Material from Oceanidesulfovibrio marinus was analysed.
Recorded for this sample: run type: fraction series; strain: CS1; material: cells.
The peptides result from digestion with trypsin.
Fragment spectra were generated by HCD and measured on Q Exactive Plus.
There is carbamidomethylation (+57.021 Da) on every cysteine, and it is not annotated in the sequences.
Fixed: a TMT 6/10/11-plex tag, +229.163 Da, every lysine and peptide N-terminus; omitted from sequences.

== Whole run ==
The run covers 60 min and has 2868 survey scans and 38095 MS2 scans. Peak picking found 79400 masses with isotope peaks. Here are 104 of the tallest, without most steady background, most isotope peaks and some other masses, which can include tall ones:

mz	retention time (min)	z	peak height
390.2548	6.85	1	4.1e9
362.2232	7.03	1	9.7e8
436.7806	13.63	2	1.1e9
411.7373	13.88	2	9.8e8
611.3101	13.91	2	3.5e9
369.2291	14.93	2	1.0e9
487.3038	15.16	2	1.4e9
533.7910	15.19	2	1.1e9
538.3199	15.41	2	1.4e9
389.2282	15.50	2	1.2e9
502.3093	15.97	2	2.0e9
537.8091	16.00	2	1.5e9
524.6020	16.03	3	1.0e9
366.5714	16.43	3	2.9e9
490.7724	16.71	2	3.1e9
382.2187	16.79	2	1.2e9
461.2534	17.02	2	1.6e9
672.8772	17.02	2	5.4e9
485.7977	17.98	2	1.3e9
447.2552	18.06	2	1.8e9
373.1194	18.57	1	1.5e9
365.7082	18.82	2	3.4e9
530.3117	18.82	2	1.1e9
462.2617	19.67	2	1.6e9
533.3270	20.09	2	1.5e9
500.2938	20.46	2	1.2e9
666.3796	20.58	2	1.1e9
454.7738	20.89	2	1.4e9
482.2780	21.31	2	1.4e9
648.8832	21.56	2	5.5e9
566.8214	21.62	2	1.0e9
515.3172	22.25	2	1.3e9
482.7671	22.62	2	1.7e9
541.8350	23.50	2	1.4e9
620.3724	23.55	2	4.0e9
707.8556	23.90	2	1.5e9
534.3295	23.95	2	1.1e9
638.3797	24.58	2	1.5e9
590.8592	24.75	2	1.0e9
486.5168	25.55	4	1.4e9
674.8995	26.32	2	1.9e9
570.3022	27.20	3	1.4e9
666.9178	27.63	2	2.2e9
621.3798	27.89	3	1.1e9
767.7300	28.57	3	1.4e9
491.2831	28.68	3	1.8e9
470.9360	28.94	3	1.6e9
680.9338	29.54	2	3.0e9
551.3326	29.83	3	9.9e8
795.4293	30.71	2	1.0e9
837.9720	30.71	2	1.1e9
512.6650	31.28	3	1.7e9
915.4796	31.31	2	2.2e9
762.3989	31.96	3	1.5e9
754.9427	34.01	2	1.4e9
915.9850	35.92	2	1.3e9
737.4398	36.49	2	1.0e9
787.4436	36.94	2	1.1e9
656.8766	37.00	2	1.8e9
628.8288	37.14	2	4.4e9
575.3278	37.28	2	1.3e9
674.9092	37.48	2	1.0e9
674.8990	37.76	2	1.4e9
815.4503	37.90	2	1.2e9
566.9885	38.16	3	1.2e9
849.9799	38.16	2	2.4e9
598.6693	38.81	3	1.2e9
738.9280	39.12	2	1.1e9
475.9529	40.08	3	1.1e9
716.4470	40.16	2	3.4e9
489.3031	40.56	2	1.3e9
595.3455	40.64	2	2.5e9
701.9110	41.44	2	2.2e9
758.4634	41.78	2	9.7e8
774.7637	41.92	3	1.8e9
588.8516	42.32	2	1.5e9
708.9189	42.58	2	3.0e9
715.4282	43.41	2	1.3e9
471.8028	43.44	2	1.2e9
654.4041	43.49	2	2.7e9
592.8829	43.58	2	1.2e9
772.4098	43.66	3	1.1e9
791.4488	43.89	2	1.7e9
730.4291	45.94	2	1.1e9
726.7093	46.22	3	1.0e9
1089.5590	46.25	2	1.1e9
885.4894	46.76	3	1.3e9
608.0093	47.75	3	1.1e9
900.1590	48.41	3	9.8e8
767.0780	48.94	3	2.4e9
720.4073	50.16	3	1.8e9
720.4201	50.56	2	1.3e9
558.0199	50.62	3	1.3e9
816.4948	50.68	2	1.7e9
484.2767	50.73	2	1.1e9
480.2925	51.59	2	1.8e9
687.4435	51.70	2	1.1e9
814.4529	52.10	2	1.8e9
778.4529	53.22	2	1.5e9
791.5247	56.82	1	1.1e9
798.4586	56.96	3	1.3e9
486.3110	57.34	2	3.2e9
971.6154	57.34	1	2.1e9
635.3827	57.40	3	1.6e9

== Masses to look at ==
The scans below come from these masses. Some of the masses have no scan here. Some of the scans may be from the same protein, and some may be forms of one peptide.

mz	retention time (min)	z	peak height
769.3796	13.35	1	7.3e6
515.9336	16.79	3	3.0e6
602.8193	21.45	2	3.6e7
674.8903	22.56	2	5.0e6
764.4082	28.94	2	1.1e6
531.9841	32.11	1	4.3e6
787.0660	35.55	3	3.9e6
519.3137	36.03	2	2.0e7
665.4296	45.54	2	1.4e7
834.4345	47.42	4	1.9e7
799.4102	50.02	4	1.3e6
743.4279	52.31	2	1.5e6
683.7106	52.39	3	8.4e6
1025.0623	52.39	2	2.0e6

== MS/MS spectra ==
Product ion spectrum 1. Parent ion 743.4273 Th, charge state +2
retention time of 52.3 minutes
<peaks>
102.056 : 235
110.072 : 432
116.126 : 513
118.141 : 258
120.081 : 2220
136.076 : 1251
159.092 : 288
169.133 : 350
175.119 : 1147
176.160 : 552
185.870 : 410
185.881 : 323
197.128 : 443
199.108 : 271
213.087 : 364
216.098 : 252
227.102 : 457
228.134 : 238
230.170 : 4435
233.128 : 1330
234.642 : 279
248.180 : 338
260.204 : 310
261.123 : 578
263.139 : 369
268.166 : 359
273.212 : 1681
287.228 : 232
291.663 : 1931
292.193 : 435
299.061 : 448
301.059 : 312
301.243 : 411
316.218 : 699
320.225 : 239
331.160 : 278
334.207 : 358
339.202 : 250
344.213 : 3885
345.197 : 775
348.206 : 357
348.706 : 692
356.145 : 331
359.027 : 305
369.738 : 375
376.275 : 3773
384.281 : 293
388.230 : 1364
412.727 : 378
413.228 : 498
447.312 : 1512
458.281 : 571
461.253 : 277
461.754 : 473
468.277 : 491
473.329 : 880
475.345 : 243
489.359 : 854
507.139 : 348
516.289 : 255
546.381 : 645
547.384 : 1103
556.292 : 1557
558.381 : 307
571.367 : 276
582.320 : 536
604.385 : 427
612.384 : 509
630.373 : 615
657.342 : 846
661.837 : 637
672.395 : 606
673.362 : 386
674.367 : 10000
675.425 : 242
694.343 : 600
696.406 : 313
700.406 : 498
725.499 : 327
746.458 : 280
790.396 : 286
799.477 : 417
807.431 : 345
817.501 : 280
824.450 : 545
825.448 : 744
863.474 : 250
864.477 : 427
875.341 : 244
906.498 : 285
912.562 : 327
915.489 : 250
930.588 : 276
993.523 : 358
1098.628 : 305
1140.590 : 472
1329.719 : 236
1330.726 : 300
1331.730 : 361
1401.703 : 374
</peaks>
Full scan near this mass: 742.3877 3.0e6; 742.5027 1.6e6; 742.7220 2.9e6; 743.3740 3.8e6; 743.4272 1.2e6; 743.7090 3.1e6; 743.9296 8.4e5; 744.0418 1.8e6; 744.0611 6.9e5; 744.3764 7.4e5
Likeliest peptide: DIIEVLADNVR
ID confidence: 90%
Protein: (Fe-S)-binding protein (E8L03_01895, A0ABX6NAZ3)
Fragment matches: 175.119 y(1) | 388.230 y(3) | 915.489 y(8) | 345.197 b(1) | 458.281 b(2) | 571.367 b(3) | 700.406 b(4) | 799.477 b(5) | 912.562 b(6) | 1098.628 b(8) | 102.056 imm(E) | 230.170 tag ion
Looks chimeric with: AMFDLVPPEGSQDPINIR, charge 3, m/z 743.39; its peaks: 612.384 y(5) | 694.343 b(4) | 807.431 b(5) | 906.498 b(6)

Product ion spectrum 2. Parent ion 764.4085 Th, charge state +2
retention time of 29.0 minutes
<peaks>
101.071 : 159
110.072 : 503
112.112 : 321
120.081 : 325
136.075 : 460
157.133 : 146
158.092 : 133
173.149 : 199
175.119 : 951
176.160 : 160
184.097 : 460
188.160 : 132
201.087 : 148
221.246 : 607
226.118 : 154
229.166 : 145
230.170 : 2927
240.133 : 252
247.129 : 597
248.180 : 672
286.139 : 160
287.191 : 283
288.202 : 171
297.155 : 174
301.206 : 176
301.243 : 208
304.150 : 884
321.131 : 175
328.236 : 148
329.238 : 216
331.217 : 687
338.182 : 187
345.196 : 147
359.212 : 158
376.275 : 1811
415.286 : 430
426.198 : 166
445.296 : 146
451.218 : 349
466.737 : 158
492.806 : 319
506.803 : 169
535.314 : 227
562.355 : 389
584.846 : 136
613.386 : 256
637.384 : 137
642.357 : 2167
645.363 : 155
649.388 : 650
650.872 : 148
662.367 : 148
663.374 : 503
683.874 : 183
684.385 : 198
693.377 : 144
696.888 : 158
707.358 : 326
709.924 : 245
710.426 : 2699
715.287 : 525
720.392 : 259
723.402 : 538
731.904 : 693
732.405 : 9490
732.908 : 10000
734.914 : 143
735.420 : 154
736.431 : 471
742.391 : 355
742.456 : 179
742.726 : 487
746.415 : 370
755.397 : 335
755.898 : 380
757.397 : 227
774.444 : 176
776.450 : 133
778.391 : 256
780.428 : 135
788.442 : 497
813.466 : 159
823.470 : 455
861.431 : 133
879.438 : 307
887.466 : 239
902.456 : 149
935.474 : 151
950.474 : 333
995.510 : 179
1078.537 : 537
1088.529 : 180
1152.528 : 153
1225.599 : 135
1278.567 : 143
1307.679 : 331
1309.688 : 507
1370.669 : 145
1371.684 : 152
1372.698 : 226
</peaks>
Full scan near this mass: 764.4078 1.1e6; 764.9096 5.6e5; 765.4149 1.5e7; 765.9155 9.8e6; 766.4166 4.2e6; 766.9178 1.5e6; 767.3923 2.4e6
Likeliest peptide: GM[Oxidation]VNTW[Dioxidation]WK
ID confidence: 30%
Next best: another sequence or form (70%)
Protein: (Fe-S)-binding protein (E8L03_01895, A0ABX6NAZ3), if the peptide is right
Fragment matches: 376.275 y(1) | 562.355 y(2) | 780.428 y(3) | 995.510 y(5) | 287.191 b(1) | 1152.528 b(7) | 684.385 b(5)-CH4SO | 902.456 b(6)-CH4SO | 1088.529 b(7)-CH4SO | 732.405 p-CH4SO 2+ | 755.397 p-H2O 2+ | 755.898 p-NH3 2+ | 230.170 tag ion | 732.908 p-CH4SO 2+ 13C

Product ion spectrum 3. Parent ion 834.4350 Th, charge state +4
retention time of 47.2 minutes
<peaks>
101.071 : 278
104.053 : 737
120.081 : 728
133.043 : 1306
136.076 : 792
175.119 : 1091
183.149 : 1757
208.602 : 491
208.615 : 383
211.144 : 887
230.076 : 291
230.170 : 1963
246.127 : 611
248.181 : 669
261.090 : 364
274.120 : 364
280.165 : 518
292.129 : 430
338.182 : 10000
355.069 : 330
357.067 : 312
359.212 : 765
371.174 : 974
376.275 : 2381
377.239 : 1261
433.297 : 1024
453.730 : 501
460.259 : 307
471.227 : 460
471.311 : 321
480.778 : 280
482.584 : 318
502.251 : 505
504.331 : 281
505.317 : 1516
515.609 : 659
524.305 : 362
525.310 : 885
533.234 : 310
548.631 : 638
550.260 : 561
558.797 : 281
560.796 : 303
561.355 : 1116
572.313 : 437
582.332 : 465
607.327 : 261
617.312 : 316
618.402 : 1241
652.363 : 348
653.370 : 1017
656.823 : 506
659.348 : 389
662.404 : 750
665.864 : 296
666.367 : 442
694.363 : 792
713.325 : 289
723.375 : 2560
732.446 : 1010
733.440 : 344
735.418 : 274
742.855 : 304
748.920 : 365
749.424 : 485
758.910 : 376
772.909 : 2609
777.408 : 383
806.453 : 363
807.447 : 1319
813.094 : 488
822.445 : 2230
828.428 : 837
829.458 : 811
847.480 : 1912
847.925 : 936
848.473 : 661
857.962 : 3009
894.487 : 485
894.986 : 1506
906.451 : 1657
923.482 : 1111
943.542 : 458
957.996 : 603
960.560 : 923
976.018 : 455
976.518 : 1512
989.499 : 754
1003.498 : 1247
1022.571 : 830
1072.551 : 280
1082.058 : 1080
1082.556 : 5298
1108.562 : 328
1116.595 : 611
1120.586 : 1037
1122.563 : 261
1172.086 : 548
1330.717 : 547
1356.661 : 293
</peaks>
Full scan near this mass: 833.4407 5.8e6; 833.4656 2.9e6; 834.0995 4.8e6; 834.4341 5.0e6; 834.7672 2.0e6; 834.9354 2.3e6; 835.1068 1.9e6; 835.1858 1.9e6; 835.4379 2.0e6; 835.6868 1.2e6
Likeliest peptide: RLESLDSTGEQVVAMCPICLNNLEK
ID confidence: 99%
Protein: (Fe-S)-binding protein (E8L03_01895, A0ABX6NAZ3)
Fragment matches: 376.275 y(1) | 505.317 y(2) | 618.402 y(3) | 732.446 y(4) | 943.542 b(6) | 659.348 b(10) 2+ | 723.375 b(11) 2+ | 772.909 b(12) 2+ | 822.445 b(13) 2+ | 857.962 b(14) 2+ | 923.482 b(15) 2+ | 1003.498 b(16) 2+ | 1108.562 b(18) 2+ | 829.458 y(5)-NH3 | 371.174 internal CPI | 101.071 imm(Q) | 104.053 imm(M) | 133.043 imm(C(cam)) | 230.170 tag ion

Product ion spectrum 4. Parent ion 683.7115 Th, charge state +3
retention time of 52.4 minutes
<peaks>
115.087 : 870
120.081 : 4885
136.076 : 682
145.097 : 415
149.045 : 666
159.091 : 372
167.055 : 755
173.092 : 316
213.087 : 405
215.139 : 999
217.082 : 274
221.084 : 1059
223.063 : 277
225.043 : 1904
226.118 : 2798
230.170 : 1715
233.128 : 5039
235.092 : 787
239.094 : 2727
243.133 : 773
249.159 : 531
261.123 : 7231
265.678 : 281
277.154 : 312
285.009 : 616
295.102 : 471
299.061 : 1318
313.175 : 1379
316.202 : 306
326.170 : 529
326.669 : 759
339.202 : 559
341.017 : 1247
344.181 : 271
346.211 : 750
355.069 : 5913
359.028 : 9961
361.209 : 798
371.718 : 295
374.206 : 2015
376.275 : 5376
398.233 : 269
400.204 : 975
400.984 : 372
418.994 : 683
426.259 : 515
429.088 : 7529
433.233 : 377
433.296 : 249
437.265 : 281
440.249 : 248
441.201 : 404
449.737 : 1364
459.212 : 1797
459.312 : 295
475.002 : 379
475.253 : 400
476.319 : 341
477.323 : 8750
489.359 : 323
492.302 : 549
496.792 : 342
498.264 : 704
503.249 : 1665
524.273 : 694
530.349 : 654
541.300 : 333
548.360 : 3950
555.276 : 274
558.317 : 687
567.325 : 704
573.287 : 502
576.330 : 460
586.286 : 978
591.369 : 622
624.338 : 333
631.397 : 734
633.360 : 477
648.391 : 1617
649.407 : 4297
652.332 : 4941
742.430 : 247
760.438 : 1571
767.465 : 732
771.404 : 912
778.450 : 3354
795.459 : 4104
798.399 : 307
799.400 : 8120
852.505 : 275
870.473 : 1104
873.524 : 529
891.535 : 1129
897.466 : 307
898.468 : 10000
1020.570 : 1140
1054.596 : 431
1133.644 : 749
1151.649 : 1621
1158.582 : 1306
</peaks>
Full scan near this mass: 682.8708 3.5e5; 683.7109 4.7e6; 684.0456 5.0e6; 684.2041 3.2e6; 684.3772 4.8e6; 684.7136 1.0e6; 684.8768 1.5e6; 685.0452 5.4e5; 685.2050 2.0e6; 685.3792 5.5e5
Likeliest peptide: MYQFVPYIETATK
ID confidence: 99%
Protein: (Fe-S)-binding protein (E8L03_01895, A0ABX6NAZ3)
Fragment matches: 376.275 y(1) | 477.323 y(2) | 548.360 y(3) | 649.407 y(4) | 778.450 y(5) | 891.535 y(6) | 1054.596 y(7) | 1151.649 y(8) | 576.330 y(8) 2+ | 361.209 b(1) | 524.273 b(2) | 652.332 b(3) | 799.400 b(4) | 898.468 b(5) | 1158.582 b(7) | 459.312 y(2)-H2O | 530.349 y(3)-H2O | 265.678 y(3)-H2O 2+ | 631.397 y(4)-H2O | 316.202 y(4)-H2O 2+ | 760.438 y(5)-H2O | 873.524 y(6)-H2O | 437.265 y(6)-H2O 2+ | 1133.644 y(8)-H2O | 567.325 y(8)-H2O 2+ | 624.338 a(3) | 771.404 a(4) | 870.473 a(5) | 145.097 internal TA-CO | 173.092 internal TA | 215.139 internal IE-CO | 233.128 internal PY-CO | 243.133 internal IE | 249.159 internal YI-CO | 261.123 internal PY | 277.154 internal YI | 326.170 internal IET-H2O | 344.181 internal IET | 374.206 internal PYI | 503.249 internal PYIE | 120.081 imm(F) | 136.076 imm(Y) | 230.170 tag ion

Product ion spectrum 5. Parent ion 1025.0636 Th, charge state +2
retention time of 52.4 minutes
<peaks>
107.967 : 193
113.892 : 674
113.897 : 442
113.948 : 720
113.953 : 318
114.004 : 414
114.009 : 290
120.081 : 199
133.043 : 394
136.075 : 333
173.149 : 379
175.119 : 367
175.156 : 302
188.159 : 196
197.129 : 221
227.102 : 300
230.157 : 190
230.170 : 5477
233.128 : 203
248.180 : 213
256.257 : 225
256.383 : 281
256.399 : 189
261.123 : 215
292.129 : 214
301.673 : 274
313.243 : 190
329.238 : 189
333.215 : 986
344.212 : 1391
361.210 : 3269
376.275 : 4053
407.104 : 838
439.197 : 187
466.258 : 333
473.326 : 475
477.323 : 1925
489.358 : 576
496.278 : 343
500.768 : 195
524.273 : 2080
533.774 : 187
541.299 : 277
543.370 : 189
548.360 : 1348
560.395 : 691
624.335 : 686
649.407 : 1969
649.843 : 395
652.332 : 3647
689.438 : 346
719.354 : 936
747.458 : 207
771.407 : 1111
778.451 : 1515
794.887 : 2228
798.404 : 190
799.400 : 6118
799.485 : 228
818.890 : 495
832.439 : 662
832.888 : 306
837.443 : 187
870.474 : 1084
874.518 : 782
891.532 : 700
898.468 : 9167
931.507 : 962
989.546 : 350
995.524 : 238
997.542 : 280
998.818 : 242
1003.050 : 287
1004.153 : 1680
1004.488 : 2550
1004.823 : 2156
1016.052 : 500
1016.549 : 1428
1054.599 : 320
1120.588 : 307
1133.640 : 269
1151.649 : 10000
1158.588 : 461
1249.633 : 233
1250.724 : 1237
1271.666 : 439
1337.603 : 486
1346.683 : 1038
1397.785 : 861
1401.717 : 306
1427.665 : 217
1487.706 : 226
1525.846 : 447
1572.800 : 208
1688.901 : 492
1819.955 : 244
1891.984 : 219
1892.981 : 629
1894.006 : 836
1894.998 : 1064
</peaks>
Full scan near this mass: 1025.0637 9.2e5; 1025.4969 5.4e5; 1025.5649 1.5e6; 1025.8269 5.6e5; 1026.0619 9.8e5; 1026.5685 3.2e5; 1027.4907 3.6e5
The same neutral mass as scan 4, at another charge and at about the same time. The peaks in common include that scan's y(1), y(2), y(3), y(4), y(5), y(6), y(7) and y(8).
Likeliest peptide: MYQFVPYIETATK
ID confidence: 99%
Protein: (Fe-S)-binding protein (E8L03_01895, A0ABX6NAZ3)
Fragment matches: 376.275 y(1) | 477.323 y(2) | 548.360 y(3) | 649.407 y(4) | 778.451 y(5) | 891.532 y(6) | 1054.599 y(7) | 1151.649 y(8) | 1250.724 y(9) | 1397.785 y(10) | 1525.846 y(11) | 1688.901 y(12) | 361.210 b(1) | 524.273 b(2) | 652.332 b(3) | 799.400 b(4) | 898.468 b(5) | 995.524 b(6) | 1158.588 b(7) | 1271.666 b(8) | 1572.800 b(11) | 1133.640 y(8)-H2O | 333.215 a(1) | 496.278 a(2) | 624.335 a(3) | 771.407 a(4) | 870.474 a(5) | 1016.052 p-H2O 2+ | 1016.549 p-NH3 2+ | 197.129 internal VP | 233.128 internal PY-CO | 261.123 internal PY | 292.129 internal YQ | 439.197 internal YQF | 120.081 imm(F) | 136.075 imm(Y) | 230.170 tag ion

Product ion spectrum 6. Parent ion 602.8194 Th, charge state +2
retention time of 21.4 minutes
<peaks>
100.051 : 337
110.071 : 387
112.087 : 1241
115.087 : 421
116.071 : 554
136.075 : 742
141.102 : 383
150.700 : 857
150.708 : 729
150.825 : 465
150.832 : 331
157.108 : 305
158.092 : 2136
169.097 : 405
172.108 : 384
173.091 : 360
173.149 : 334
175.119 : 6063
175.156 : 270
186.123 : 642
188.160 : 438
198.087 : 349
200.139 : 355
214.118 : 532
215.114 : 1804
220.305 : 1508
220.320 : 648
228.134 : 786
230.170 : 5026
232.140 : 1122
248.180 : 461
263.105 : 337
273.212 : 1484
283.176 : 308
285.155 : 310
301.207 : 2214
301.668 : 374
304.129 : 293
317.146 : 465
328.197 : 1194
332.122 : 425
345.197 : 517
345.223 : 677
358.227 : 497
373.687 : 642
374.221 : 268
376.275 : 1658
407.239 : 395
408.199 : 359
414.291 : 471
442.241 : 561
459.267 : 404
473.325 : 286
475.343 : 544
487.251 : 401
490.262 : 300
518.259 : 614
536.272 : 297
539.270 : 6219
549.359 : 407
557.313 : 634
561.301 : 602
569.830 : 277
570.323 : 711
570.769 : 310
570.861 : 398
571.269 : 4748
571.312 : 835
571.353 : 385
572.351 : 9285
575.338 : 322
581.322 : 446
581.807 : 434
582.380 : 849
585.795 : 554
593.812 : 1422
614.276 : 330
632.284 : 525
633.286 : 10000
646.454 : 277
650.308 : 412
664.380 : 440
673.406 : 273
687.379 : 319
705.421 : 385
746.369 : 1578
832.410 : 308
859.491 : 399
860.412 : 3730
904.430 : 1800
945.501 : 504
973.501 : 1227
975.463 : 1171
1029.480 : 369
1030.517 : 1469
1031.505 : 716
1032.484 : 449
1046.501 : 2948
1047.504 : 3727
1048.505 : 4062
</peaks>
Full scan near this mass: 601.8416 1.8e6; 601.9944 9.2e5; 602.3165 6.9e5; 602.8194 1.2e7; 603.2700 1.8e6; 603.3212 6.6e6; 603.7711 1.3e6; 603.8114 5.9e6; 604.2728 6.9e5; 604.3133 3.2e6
Likeliest peptide: AGCDLNLGR
ID confidence: 99%
Protein: Bifunctional protein PyrR (pyrR, A0A6P1ZJS2)
Fragment matches: 175.119 y(1) | 232.140 y(2) | 345.223 y(3) | 459.267 y(4) | 572.351 y(5) | 687.379 y(6) | 904.430 y(8) | 301.207 b(1) | 358.227 b(2) | 518.259 b(3) | 633.286 b(4) | 746.369 b(5) | 860.412 b(6) | 973.501 b(7) | 1030.517 b(8) | 157.108 y(1)-H2O | 158.092 y(1)-NH3 | 215.114 y(2)-NH3 | 328.197 y(3)-NH3 | 442.241 y(4)-NH3 | 273.212 a(1) | 490.262 a(3) | 945.501 a(7) | 593.812 p-H2O 2+ | 200.139 internal LN-CO | 228.134 internal LN | 285.155 internal NLG | 112.087 imm(R-NH3) | 230.170 tag ion

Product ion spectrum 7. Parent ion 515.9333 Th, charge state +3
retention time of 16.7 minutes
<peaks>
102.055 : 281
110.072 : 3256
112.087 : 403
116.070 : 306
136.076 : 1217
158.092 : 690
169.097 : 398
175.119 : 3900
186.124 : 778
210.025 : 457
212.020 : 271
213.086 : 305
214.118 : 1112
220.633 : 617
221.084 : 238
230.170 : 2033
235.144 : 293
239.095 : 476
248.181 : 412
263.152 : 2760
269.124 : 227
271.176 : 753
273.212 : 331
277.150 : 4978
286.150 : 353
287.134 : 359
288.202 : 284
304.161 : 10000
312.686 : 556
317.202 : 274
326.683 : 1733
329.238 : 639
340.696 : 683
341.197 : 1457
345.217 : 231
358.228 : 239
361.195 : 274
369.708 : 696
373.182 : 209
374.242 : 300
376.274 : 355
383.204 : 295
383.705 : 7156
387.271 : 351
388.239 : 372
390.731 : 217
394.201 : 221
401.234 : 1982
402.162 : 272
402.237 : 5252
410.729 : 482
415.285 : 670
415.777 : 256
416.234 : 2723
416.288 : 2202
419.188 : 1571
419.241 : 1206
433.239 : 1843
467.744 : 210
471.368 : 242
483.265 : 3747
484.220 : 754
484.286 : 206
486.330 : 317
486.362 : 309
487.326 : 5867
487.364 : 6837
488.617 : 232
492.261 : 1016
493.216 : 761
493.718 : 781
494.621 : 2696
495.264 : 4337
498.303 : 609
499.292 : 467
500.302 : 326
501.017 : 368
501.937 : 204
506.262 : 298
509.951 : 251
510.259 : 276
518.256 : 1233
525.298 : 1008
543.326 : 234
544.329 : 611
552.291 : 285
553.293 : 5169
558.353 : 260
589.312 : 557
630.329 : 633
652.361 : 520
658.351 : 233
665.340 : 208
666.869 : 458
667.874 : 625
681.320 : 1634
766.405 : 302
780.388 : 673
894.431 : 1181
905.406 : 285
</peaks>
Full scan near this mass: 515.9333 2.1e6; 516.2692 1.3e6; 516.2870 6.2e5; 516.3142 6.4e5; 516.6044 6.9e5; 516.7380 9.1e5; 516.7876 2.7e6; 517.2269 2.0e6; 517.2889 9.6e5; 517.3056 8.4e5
Likeliest peptide: GEHVNVYVN[Deamidated]ER
ID confidence: 99%
Protein: Bifunctional protein PyrR (pyrR, A0A6P1ZJS2)
Fragment matches: 175.119 y(1) | 304.161 y(2) | 419.188 y(3) | 518.256 y(4) | 681.320 y(5) | 780.388 y(6) | 894.431 y(7) | 416.234 b(2) | 553.293 b(3) | 277.150 b(3) 2+ | 652.361 b(4) | 326.683 b(4) 2+ | 766.405 b(5) | 383.705 b(5) 2+ | 433.239 b(6) 2+ | 158.092 y(1)-NH3 | 286.150 y(2)-H2O | 287.134 y(2)-NH3 | 402.162 y(3)-NH3 | 506.262 b(7)-NH3 2+ | 388.239 a(2) | 525.298 a(3) | 510.259 p-NH3 3+ | 186.124 internal VN-CO | 214.118 internal VN | 102.055 imm(E) | 110.072 imm(H) | 112.087 imm(R-NH3) | 136.076 imm(Y) | 230.170 tag ion

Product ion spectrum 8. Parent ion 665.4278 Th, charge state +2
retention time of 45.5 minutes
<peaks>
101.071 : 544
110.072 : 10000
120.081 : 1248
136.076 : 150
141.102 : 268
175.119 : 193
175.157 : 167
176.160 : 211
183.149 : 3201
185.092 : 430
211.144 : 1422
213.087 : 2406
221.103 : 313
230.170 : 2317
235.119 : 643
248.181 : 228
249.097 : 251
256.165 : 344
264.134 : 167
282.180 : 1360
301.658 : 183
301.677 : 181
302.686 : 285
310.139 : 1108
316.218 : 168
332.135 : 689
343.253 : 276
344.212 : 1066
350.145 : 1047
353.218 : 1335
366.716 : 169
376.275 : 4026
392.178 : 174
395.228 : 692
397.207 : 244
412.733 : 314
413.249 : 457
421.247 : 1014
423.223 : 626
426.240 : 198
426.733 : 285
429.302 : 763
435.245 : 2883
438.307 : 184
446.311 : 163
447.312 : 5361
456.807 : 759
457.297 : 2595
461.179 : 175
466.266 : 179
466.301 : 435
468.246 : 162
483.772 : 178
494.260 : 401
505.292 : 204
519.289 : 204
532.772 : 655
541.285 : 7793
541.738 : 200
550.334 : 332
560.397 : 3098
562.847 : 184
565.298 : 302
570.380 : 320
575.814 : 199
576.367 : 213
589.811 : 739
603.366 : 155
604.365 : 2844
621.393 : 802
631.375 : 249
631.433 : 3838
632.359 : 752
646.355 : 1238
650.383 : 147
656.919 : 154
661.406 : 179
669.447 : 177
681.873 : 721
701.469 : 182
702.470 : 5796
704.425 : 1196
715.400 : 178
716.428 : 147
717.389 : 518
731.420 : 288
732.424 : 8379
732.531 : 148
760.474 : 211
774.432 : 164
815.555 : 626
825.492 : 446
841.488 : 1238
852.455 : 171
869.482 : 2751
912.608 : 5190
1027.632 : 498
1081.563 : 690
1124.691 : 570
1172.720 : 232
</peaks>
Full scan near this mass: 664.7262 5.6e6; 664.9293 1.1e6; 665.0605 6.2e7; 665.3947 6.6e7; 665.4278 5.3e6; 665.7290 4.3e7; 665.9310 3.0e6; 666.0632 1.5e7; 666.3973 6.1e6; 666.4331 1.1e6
Likeliest peptide: LNLVGLDK
ID confidence: 35%
Next best: another sequence or form (65%)
Protein: ATP-binding cassette domain-containing protein (E8L03_14340, A0ABX6NHB6), if the peptide is right
Fragment matches: 376.275 y(1) | 661.406 y(4) | 760.474 y(5) | 343.253 b(1) | 457.297 b(2) | 570.380 b(3) | 669.447 b(4) | 429.302 a(2) | 656.919 p-NH3 2+ | 230.170 tag ion
Looks chimeric with: NIFQHPDPIAALAK, charge 3, m/z 665.06; its peaks: 447.312 y(2) | 560.397 y(3) | 604.365 b(3) | 631.433 y(4) | 702.470 y(5) | 732.424 b(4) | 815.555 y(6) | 869.482 b(5) | 912.608 y(7) | 1027.632 y(8) | 1081.563 b(7) | 1124.691 y(9)

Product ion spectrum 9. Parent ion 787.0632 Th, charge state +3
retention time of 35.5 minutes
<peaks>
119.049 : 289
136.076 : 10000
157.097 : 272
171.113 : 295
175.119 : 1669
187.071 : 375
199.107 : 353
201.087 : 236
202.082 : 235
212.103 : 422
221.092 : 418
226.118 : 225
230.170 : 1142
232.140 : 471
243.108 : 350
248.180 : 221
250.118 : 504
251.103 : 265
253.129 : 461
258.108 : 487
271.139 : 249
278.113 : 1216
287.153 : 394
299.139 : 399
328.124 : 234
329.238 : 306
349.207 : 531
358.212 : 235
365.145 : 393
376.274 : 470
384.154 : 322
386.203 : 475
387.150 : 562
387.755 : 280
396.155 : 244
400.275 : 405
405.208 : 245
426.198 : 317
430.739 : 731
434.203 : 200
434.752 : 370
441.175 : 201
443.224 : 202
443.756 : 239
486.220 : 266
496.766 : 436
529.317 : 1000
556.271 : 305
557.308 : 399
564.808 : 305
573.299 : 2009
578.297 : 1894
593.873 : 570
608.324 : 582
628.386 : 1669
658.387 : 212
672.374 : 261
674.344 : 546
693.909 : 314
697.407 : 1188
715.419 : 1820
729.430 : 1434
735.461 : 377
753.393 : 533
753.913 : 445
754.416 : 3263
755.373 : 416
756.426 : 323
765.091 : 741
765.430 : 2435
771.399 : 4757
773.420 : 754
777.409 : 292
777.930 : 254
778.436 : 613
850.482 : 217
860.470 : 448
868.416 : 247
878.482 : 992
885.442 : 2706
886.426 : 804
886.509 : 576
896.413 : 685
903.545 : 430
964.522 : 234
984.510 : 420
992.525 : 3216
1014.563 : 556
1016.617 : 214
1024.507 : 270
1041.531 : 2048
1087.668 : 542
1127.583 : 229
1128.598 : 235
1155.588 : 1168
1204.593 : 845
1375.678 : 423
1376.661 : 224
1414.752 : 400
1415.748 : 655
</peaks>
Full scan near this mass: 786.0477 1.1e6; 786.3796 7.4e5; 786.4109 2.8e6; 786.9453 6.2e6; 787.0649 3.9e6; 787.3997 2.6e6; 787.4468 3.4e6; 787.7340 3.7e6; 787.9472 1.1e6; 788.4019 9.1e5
Likeliest peptide: AVEVSYNYYGVNPTPATER
ID confidence: 99%
Protein: Uncharacterized protein (DQK91_19335, A0A6P1ZC58)
Fragment matches: 175.119 y(1) | 405.208 y(3) | 573.299 y(5) | 287.153 y(5) 2+ | 674.344 y(6) | 771.399 y(7) | 386.203 y(7) 2+ | 885.442 y(8) | 443.224 y(8) 2+ | 984.510 y(9) | 1041.531 y(10) | 1204.593 y(11) | 400.275 b(2) | 529.317 b(3) | 628.386 b(4) | 715.419 b(5) | 878.482 b(6) | 992.525 b(7) | 1155.588 b(8) | 1375.678 b(10) | 556.271 y(5)-NH3 | 753.393 y(7)-H2O | 868.416 y(8)-NH3 | 1024.507 y(10)-NH3 | 697.407 b(5)-H2O | 860.470 b(6)-H2O | 850.482 a(6) | 157.097 internal GV | 171.113 internal PT-CO | 199.107 internal PT | 212.103 internal NP | 221.092 internal YG | 250.118 internal YN-CO | 251.103 internal SY | 271.139 internal GVN | 278.113 internal YN | 365.145 internal SYN | 384.154 internal YYG | 434.203 internal YGVN | 441.175 internal YNY | 136.076 imm(Y) | 230.170 tag ion

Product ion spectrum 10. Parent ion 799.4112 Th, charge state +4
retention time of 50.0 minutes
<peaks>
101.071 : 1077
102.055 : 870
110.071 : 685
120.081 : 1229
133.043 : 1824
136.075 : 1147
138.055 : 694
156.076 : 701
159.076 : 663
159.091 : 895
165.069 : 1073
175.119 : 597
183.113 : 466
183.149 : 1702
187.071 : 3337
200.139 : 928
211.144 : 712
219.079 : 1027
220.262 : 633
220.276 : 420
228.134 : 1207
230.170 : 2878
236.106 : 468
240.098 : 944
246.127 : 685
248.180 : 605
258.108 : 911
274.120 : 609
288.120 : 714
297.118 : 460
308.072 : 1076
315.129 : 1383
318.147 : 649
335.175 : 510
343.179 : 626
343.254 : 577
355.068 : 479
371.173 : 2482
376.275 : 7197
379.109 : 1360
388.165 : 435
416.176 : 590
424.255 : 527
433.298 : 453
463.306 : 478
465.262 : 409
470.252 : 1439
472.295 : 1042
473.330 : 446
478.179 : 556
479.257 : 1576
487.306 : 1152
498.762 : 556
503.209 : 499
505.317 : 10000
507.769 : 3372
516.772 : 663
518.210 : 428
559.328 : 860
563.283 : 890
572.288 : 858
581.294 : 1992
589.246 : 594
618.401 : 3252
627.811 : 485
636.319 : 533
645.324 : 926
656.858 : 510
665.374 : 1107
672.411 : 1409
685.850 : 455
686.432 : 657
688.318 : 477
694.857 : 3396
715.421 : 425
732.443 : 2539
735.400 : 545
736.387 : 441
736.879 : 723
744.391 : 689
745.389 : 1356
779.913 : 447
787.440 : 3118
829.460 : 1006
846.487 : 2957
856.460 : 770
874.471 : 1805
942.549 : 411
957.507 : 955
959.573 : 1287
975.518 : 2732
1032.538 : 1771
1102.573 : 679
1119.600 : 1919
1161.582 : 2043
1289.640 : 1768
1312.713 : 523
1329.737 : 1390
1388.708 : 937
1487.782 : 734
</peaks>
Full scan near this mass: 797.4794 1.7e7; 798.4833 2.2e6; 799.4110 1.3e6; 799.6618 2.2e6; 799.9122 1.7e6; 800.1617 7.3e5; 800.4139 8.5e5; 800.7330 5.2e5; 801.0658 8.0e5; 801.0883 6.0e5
Against scan 3, this peptide measures about 140.10 Da lighter. Recurring here: scan 3's y(1), y(2), y(3) and y(4).
Likeliest peptide: LESLDSTGEQVVAM[Oxidation]CPICLNNLEK
ID confidence: 99%
Protein: (Fe-S)-binding protein (E8L03_01895, A0ABX6NAZ3)
Fragment matches: 376.275 y(1) | 505.317 y(2) | 618.401 y(3) | 732.443 y(4) | 846.487 y(5) | 959.573 y(6) | 1119.600 y(7) | 1329.737 y(9) | 665.374 y(9) 2+ | 745.389 y(10) 2+ | 343.254 b(1) | 472.295 b(2) | 559.328 b(3) | 672.411 b(4) | 787.440 b(5) | 874.471 b(6) | 975.518 b(7) | 1032.538 b(8) | 1161.582 b(9) | 1289.640 b(10) | 1388.708 b(11) | 1487.782 b(12) | 487.306 y(2)-H2O | 715.421 y(4)-NH3 | 829.460 y(5)-NH3 | 942.549 y(6)-NH3 | 1102.573 y(7)-NH3 | 1312.713 y(9)-NH3 | 656.858 y(9)-NH3 2+ | 736.387 y(10)-H2O 2+ | 736.879 y(10)-NH3 2+ | 856.460 b(6)-H2O | 957.507 b(7)-H2O | 159.076 internal TG | 183.149 internal PI-CO | 187.071 internal GE | 200.139 internal QV-CO | 211.144 internal PI | 219.079 internal AM[Oxidation] | 228.134 internal QV | 240.098 internal EQ-H2O | 246.127 internal IC-CO | 258.108 internal EQ | 274.120 internal IC | 288.120 internal TGE | 297.118 internal GEQ-H2O | 308.072 internal M[Oxidation]C | 315.129 internal GEQ | 318.147 internal VAM[Oxidation] | 371.173 internal CPI | 379.109 internal AM[Oxidation]C | 388.165 internal CLN | 416.176 internal TGEQ | 478.179 internal VAM[Oxidation]C | 518.210 internal M[Oxidation]CPI | 101.071 imm(Q) | 102.055 imm(E) | 133.043 imm(C(cam)) | 230.170 tag ion

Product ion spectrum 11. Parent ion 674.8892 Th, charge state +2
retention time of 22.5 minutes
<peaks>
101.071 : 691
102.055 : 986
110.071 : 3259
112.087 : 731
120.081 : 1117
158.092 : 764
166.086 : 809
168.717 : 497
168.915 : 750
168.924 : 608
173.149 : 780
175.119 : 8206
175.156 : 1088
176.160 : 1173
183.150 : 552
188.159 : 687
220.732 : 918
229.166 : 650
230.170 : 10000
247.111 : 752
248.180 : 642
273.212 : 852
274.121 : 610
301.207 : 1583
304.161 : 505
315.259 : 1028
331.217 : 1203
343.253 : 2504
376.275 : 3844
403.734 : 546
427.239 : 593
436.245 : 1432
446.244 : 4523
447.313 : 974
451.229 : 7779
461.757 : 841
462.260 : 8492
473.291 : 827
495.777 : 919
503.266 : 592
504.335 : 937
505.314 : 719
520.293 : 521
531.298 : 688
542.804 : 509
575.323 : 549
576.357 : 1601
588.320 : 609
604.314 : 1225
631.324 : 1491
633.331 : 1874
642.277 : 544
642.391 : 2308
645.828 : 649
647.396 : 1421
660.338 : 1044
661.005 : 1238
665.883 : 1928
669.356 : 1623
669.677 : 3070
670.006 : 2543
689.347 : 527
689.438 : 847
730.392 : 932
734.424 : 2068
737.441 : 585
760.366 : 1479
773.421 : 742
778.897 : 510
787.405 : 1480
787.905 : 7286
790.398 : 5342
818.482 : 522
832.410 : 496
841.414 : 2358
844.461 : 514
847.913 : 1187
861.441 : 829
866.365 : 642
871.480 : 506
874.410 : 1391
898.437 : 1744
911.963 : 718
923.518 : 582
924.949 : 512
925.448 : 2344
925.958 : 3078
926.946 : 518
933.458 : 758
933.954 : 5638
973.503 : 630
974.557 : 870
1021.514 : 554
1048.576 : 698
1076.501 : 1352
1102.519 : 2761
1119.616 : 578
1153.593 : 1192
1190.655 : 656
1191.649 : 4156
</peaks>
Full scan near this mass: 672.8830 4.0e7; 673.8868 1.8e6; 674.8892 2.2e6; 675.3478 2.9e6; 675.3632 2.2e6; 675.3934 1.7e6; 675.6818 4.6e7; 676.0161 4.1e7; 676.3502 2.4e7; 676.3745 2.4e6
Likeliest peptide: ATEELAEK
ID confidence: 90%
Protein: Uncharacterized protein (E8L03_12250, A0ABX6NGF7)
Fragment matches: 376.275 y(1) | 505.314 y(2) | 576.357 y(3) | 689.438 y(4) | 818.482 y(5) | 1048.576 y(7) | 301.207 b(1) | 531.298 b(3) | 660.338 b(4) | 773.421 b(5) | 844.461 b(6) | 973.503 b(7) | 273.212 a(1) | 665.883 p-H2O 2+ | 102.055 imm(E) | 230.170 tag ion
Looks chimeric with: TDGQENIDKDFER, charge 3, m/z 675.68; its peaks: 175.119 y(1) | 304.161 y(2) | 446.244 b(2) | 451.229 y(3) | 503.266 b(3) | 631.324 b(4) | 760.366 b(5) | 874.410 b(6) | 923.518 y(5) | 1102.519 b(8)

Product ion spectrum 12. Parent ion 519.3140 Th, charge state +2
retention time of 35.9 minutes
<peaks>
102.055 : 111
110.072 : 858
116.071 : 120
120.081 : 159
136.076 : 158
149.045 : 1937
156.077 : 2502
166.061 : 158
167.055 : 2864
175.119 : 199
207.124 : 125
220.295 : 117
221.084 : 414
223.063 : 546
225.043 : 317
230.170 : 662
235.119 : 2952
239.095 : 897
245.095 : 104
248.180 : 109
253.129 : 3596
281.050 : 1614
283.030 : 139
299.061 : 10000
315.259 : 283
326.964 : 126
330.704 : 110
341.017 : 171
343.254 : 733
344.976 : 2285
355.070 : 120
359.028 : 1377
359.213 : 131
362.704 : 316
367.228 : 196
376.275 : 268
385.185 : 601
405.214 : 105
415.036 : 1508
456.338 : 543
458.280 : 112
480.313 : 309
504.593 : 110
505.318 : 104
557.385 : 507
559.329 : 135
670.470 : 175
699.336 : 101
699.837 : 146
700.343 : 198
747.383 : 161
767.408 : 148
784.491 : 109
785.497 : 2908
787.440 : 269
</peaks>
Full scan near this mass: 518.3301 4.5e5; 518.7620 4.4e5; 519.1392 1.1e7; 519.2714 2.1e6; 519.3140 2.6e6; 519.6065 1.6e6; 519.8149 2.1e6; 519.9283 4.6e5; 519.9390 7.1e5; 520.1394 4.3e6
Likeliest peptide: IITIDPH
ID confidence: 98%
Protein: (Fe-S)-binding protein (E8L03_01895, A0ABX6NAZ3)
Fragment matches: 156.077 y(1) | 253.129 y(2) | 343.254 b(1) | 456.338 b(2) | 557.385 b(3) | 670.470 b(4) | 785.497 b(5) | 235.119 y(2)-H2O | 315.259 a(1) | 110.072 imm(H) | 230.170 tag ion

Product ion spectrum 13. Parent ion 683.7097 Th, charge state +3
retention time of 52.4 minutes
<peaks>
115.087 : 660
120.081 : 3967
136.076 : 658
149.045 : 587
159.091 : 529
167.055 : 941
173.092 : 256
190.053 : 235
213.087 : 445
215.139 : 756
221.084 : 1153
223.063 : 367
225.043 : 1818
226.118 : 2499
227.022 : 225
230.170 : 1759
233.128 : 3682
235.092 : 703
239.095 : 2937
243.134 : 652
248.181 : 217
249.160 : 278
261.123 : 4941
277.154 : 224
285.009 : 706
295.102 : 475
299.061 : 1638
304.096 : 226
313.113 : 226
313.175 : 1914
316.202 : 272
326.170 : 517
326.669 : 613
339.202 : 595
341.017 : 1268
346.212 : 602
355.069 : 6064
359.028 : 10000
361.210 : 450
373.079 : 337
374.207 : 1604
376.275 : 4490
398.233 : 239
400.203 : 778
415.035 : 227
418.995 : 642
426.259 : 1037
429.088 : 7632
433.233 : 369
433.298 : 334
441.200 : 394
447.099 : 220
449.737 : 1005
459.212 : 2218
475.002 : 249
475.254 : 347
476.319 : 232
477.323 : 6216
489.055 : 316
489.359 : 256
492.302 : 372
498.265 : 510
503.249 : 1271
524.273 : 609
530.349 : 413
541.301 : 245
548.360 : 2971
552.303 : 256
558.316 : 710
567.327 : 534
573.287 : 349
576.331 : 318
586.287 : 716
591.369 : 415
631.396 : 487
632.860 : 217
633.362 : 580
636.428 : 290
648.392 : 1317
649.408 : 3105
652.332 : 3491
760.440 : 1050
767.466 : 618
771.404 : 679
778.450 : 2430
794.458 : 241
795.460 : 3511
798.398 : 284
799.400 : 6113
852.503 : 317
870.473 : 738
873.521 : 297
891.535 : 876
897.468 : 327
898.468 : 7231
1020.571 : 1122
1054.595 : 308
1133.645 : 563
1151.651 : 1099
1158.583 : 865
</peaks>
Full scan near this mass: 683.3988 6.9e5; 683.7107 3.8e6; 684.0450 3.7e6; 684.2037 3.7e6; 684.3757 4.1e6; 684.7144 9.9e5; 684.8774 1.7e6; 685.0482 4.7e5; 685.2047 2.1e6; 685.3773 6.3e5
Same neutral mass as scan 5, in a different charge state and at about the same time. The peaks in common include that scan's y(1), y(2), y(3), y(4), y(5), y(6), y(7) and y(8).
Likeliest peptide: MYQFVPYIETATK
ID confidence: 99%
Protein: (Fe-S)-binding protein (E8L03_01895, A0ABX6NAZ3)
Fragment matches: 376.275 y(1) | 477.323 y(2) | 548.360 y(3) | 649.408 y(4) | 778.450 y(5) | 891.535 y(6) | 1054.595 y(7) | 1151.651 y(8) | 576.331 y(8) 2+ | 361.210 b(1) | 524.273 b(2) | 652.332 b(3) | 799.400 b(4) | 898.468 b(5) | 1158.583 b(7) | 530.349 y(3)-H2O | 631.396 y(4)-H2O | 316.202 y(4)-H2O 2+ | 760.440 y(5)-H2O | 873.521 y(6)-H2O | 1133.645 y(8)-H2O | 567.327 y(8)-H2O 2+ | 771.404 a(4) | 870.473 a(5) | 374.207 internal PYI | 503.249 internal PYIE | 120.081 imm(F) | 136.076 imm(Y) | 230.170 tag ion

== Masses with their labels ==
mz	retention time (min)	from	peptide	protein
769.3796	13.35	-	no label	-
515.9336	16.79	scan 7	GEHVNVYVN[Deamidated]ER	pyrR
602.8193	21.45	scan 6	AGCDLNLGR	pyrR
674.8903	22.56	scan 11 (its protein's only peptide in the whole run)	ATEELAEK	Uncharacterized protein (A0ABX6NGF7) (rests on one peptide)
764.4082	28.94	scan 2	GM[Oxidation]VNTW[Dioxidation]WK (only a guess)	(Fe-S)-binding protein (A0ABX6NAZ3), if the peptide is right
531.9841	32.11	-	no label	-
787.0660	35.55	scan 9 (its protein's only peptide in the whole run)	AVEVSYNYYGVNPTPATER	Uncharacterized protein (A0A6P1ZC58) (rests on one peptide)
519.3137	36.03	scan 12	IITIDPH	(Fe-S)-binding protein (A0ABX6NAZ3)
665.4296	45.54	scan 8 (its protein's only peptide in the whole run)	LNLVGLDK (only a guess)	ATP-binding cassette domain-containing protein (A0ABX6NHB6), if the peptide is right (rests on one peptide)
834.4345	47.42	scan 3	RLESLDSTGEQVVAMCPICLNNLEK	(Fe-S)-binding protein (A0ABX6NAZ3)
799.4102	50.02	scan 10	LESLDSTGEQVVAM[Oxidation]CPICLNNLEK	(Fe-S)-binding protein (A0ABX6NAZ3)
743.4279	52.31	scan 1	DIIEVLADNVR	(Fe-S)-binding protein (A0ABX6NAZ3)
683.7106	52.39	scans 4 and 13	MYQFVPYIETATK	(Fe-S)-binding protein (A0ABX6NAZ3)
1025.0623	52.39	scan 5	MYQFVPYIETATK	(Fe-S)-binding protein (A0ABX6NAZ3)

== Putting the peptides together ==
- Scans 1, 3, 4, 5, 10, 12 and 13: 5 peptides of (Fe-S)-binding protein (E8L03_01895, A0ABX6NAZ3). These scans cover residues 6-16, 51-63, 164-170 and 268-292 of its 308 residues. Scan 2 may belong here too.
- Scans 6 and 7: 2 peptides of Bifunctional protein PyrR (pyrR, A0A6P1ZJS2). These scans cover residues 58-66 and 157-167 of its 177 residues.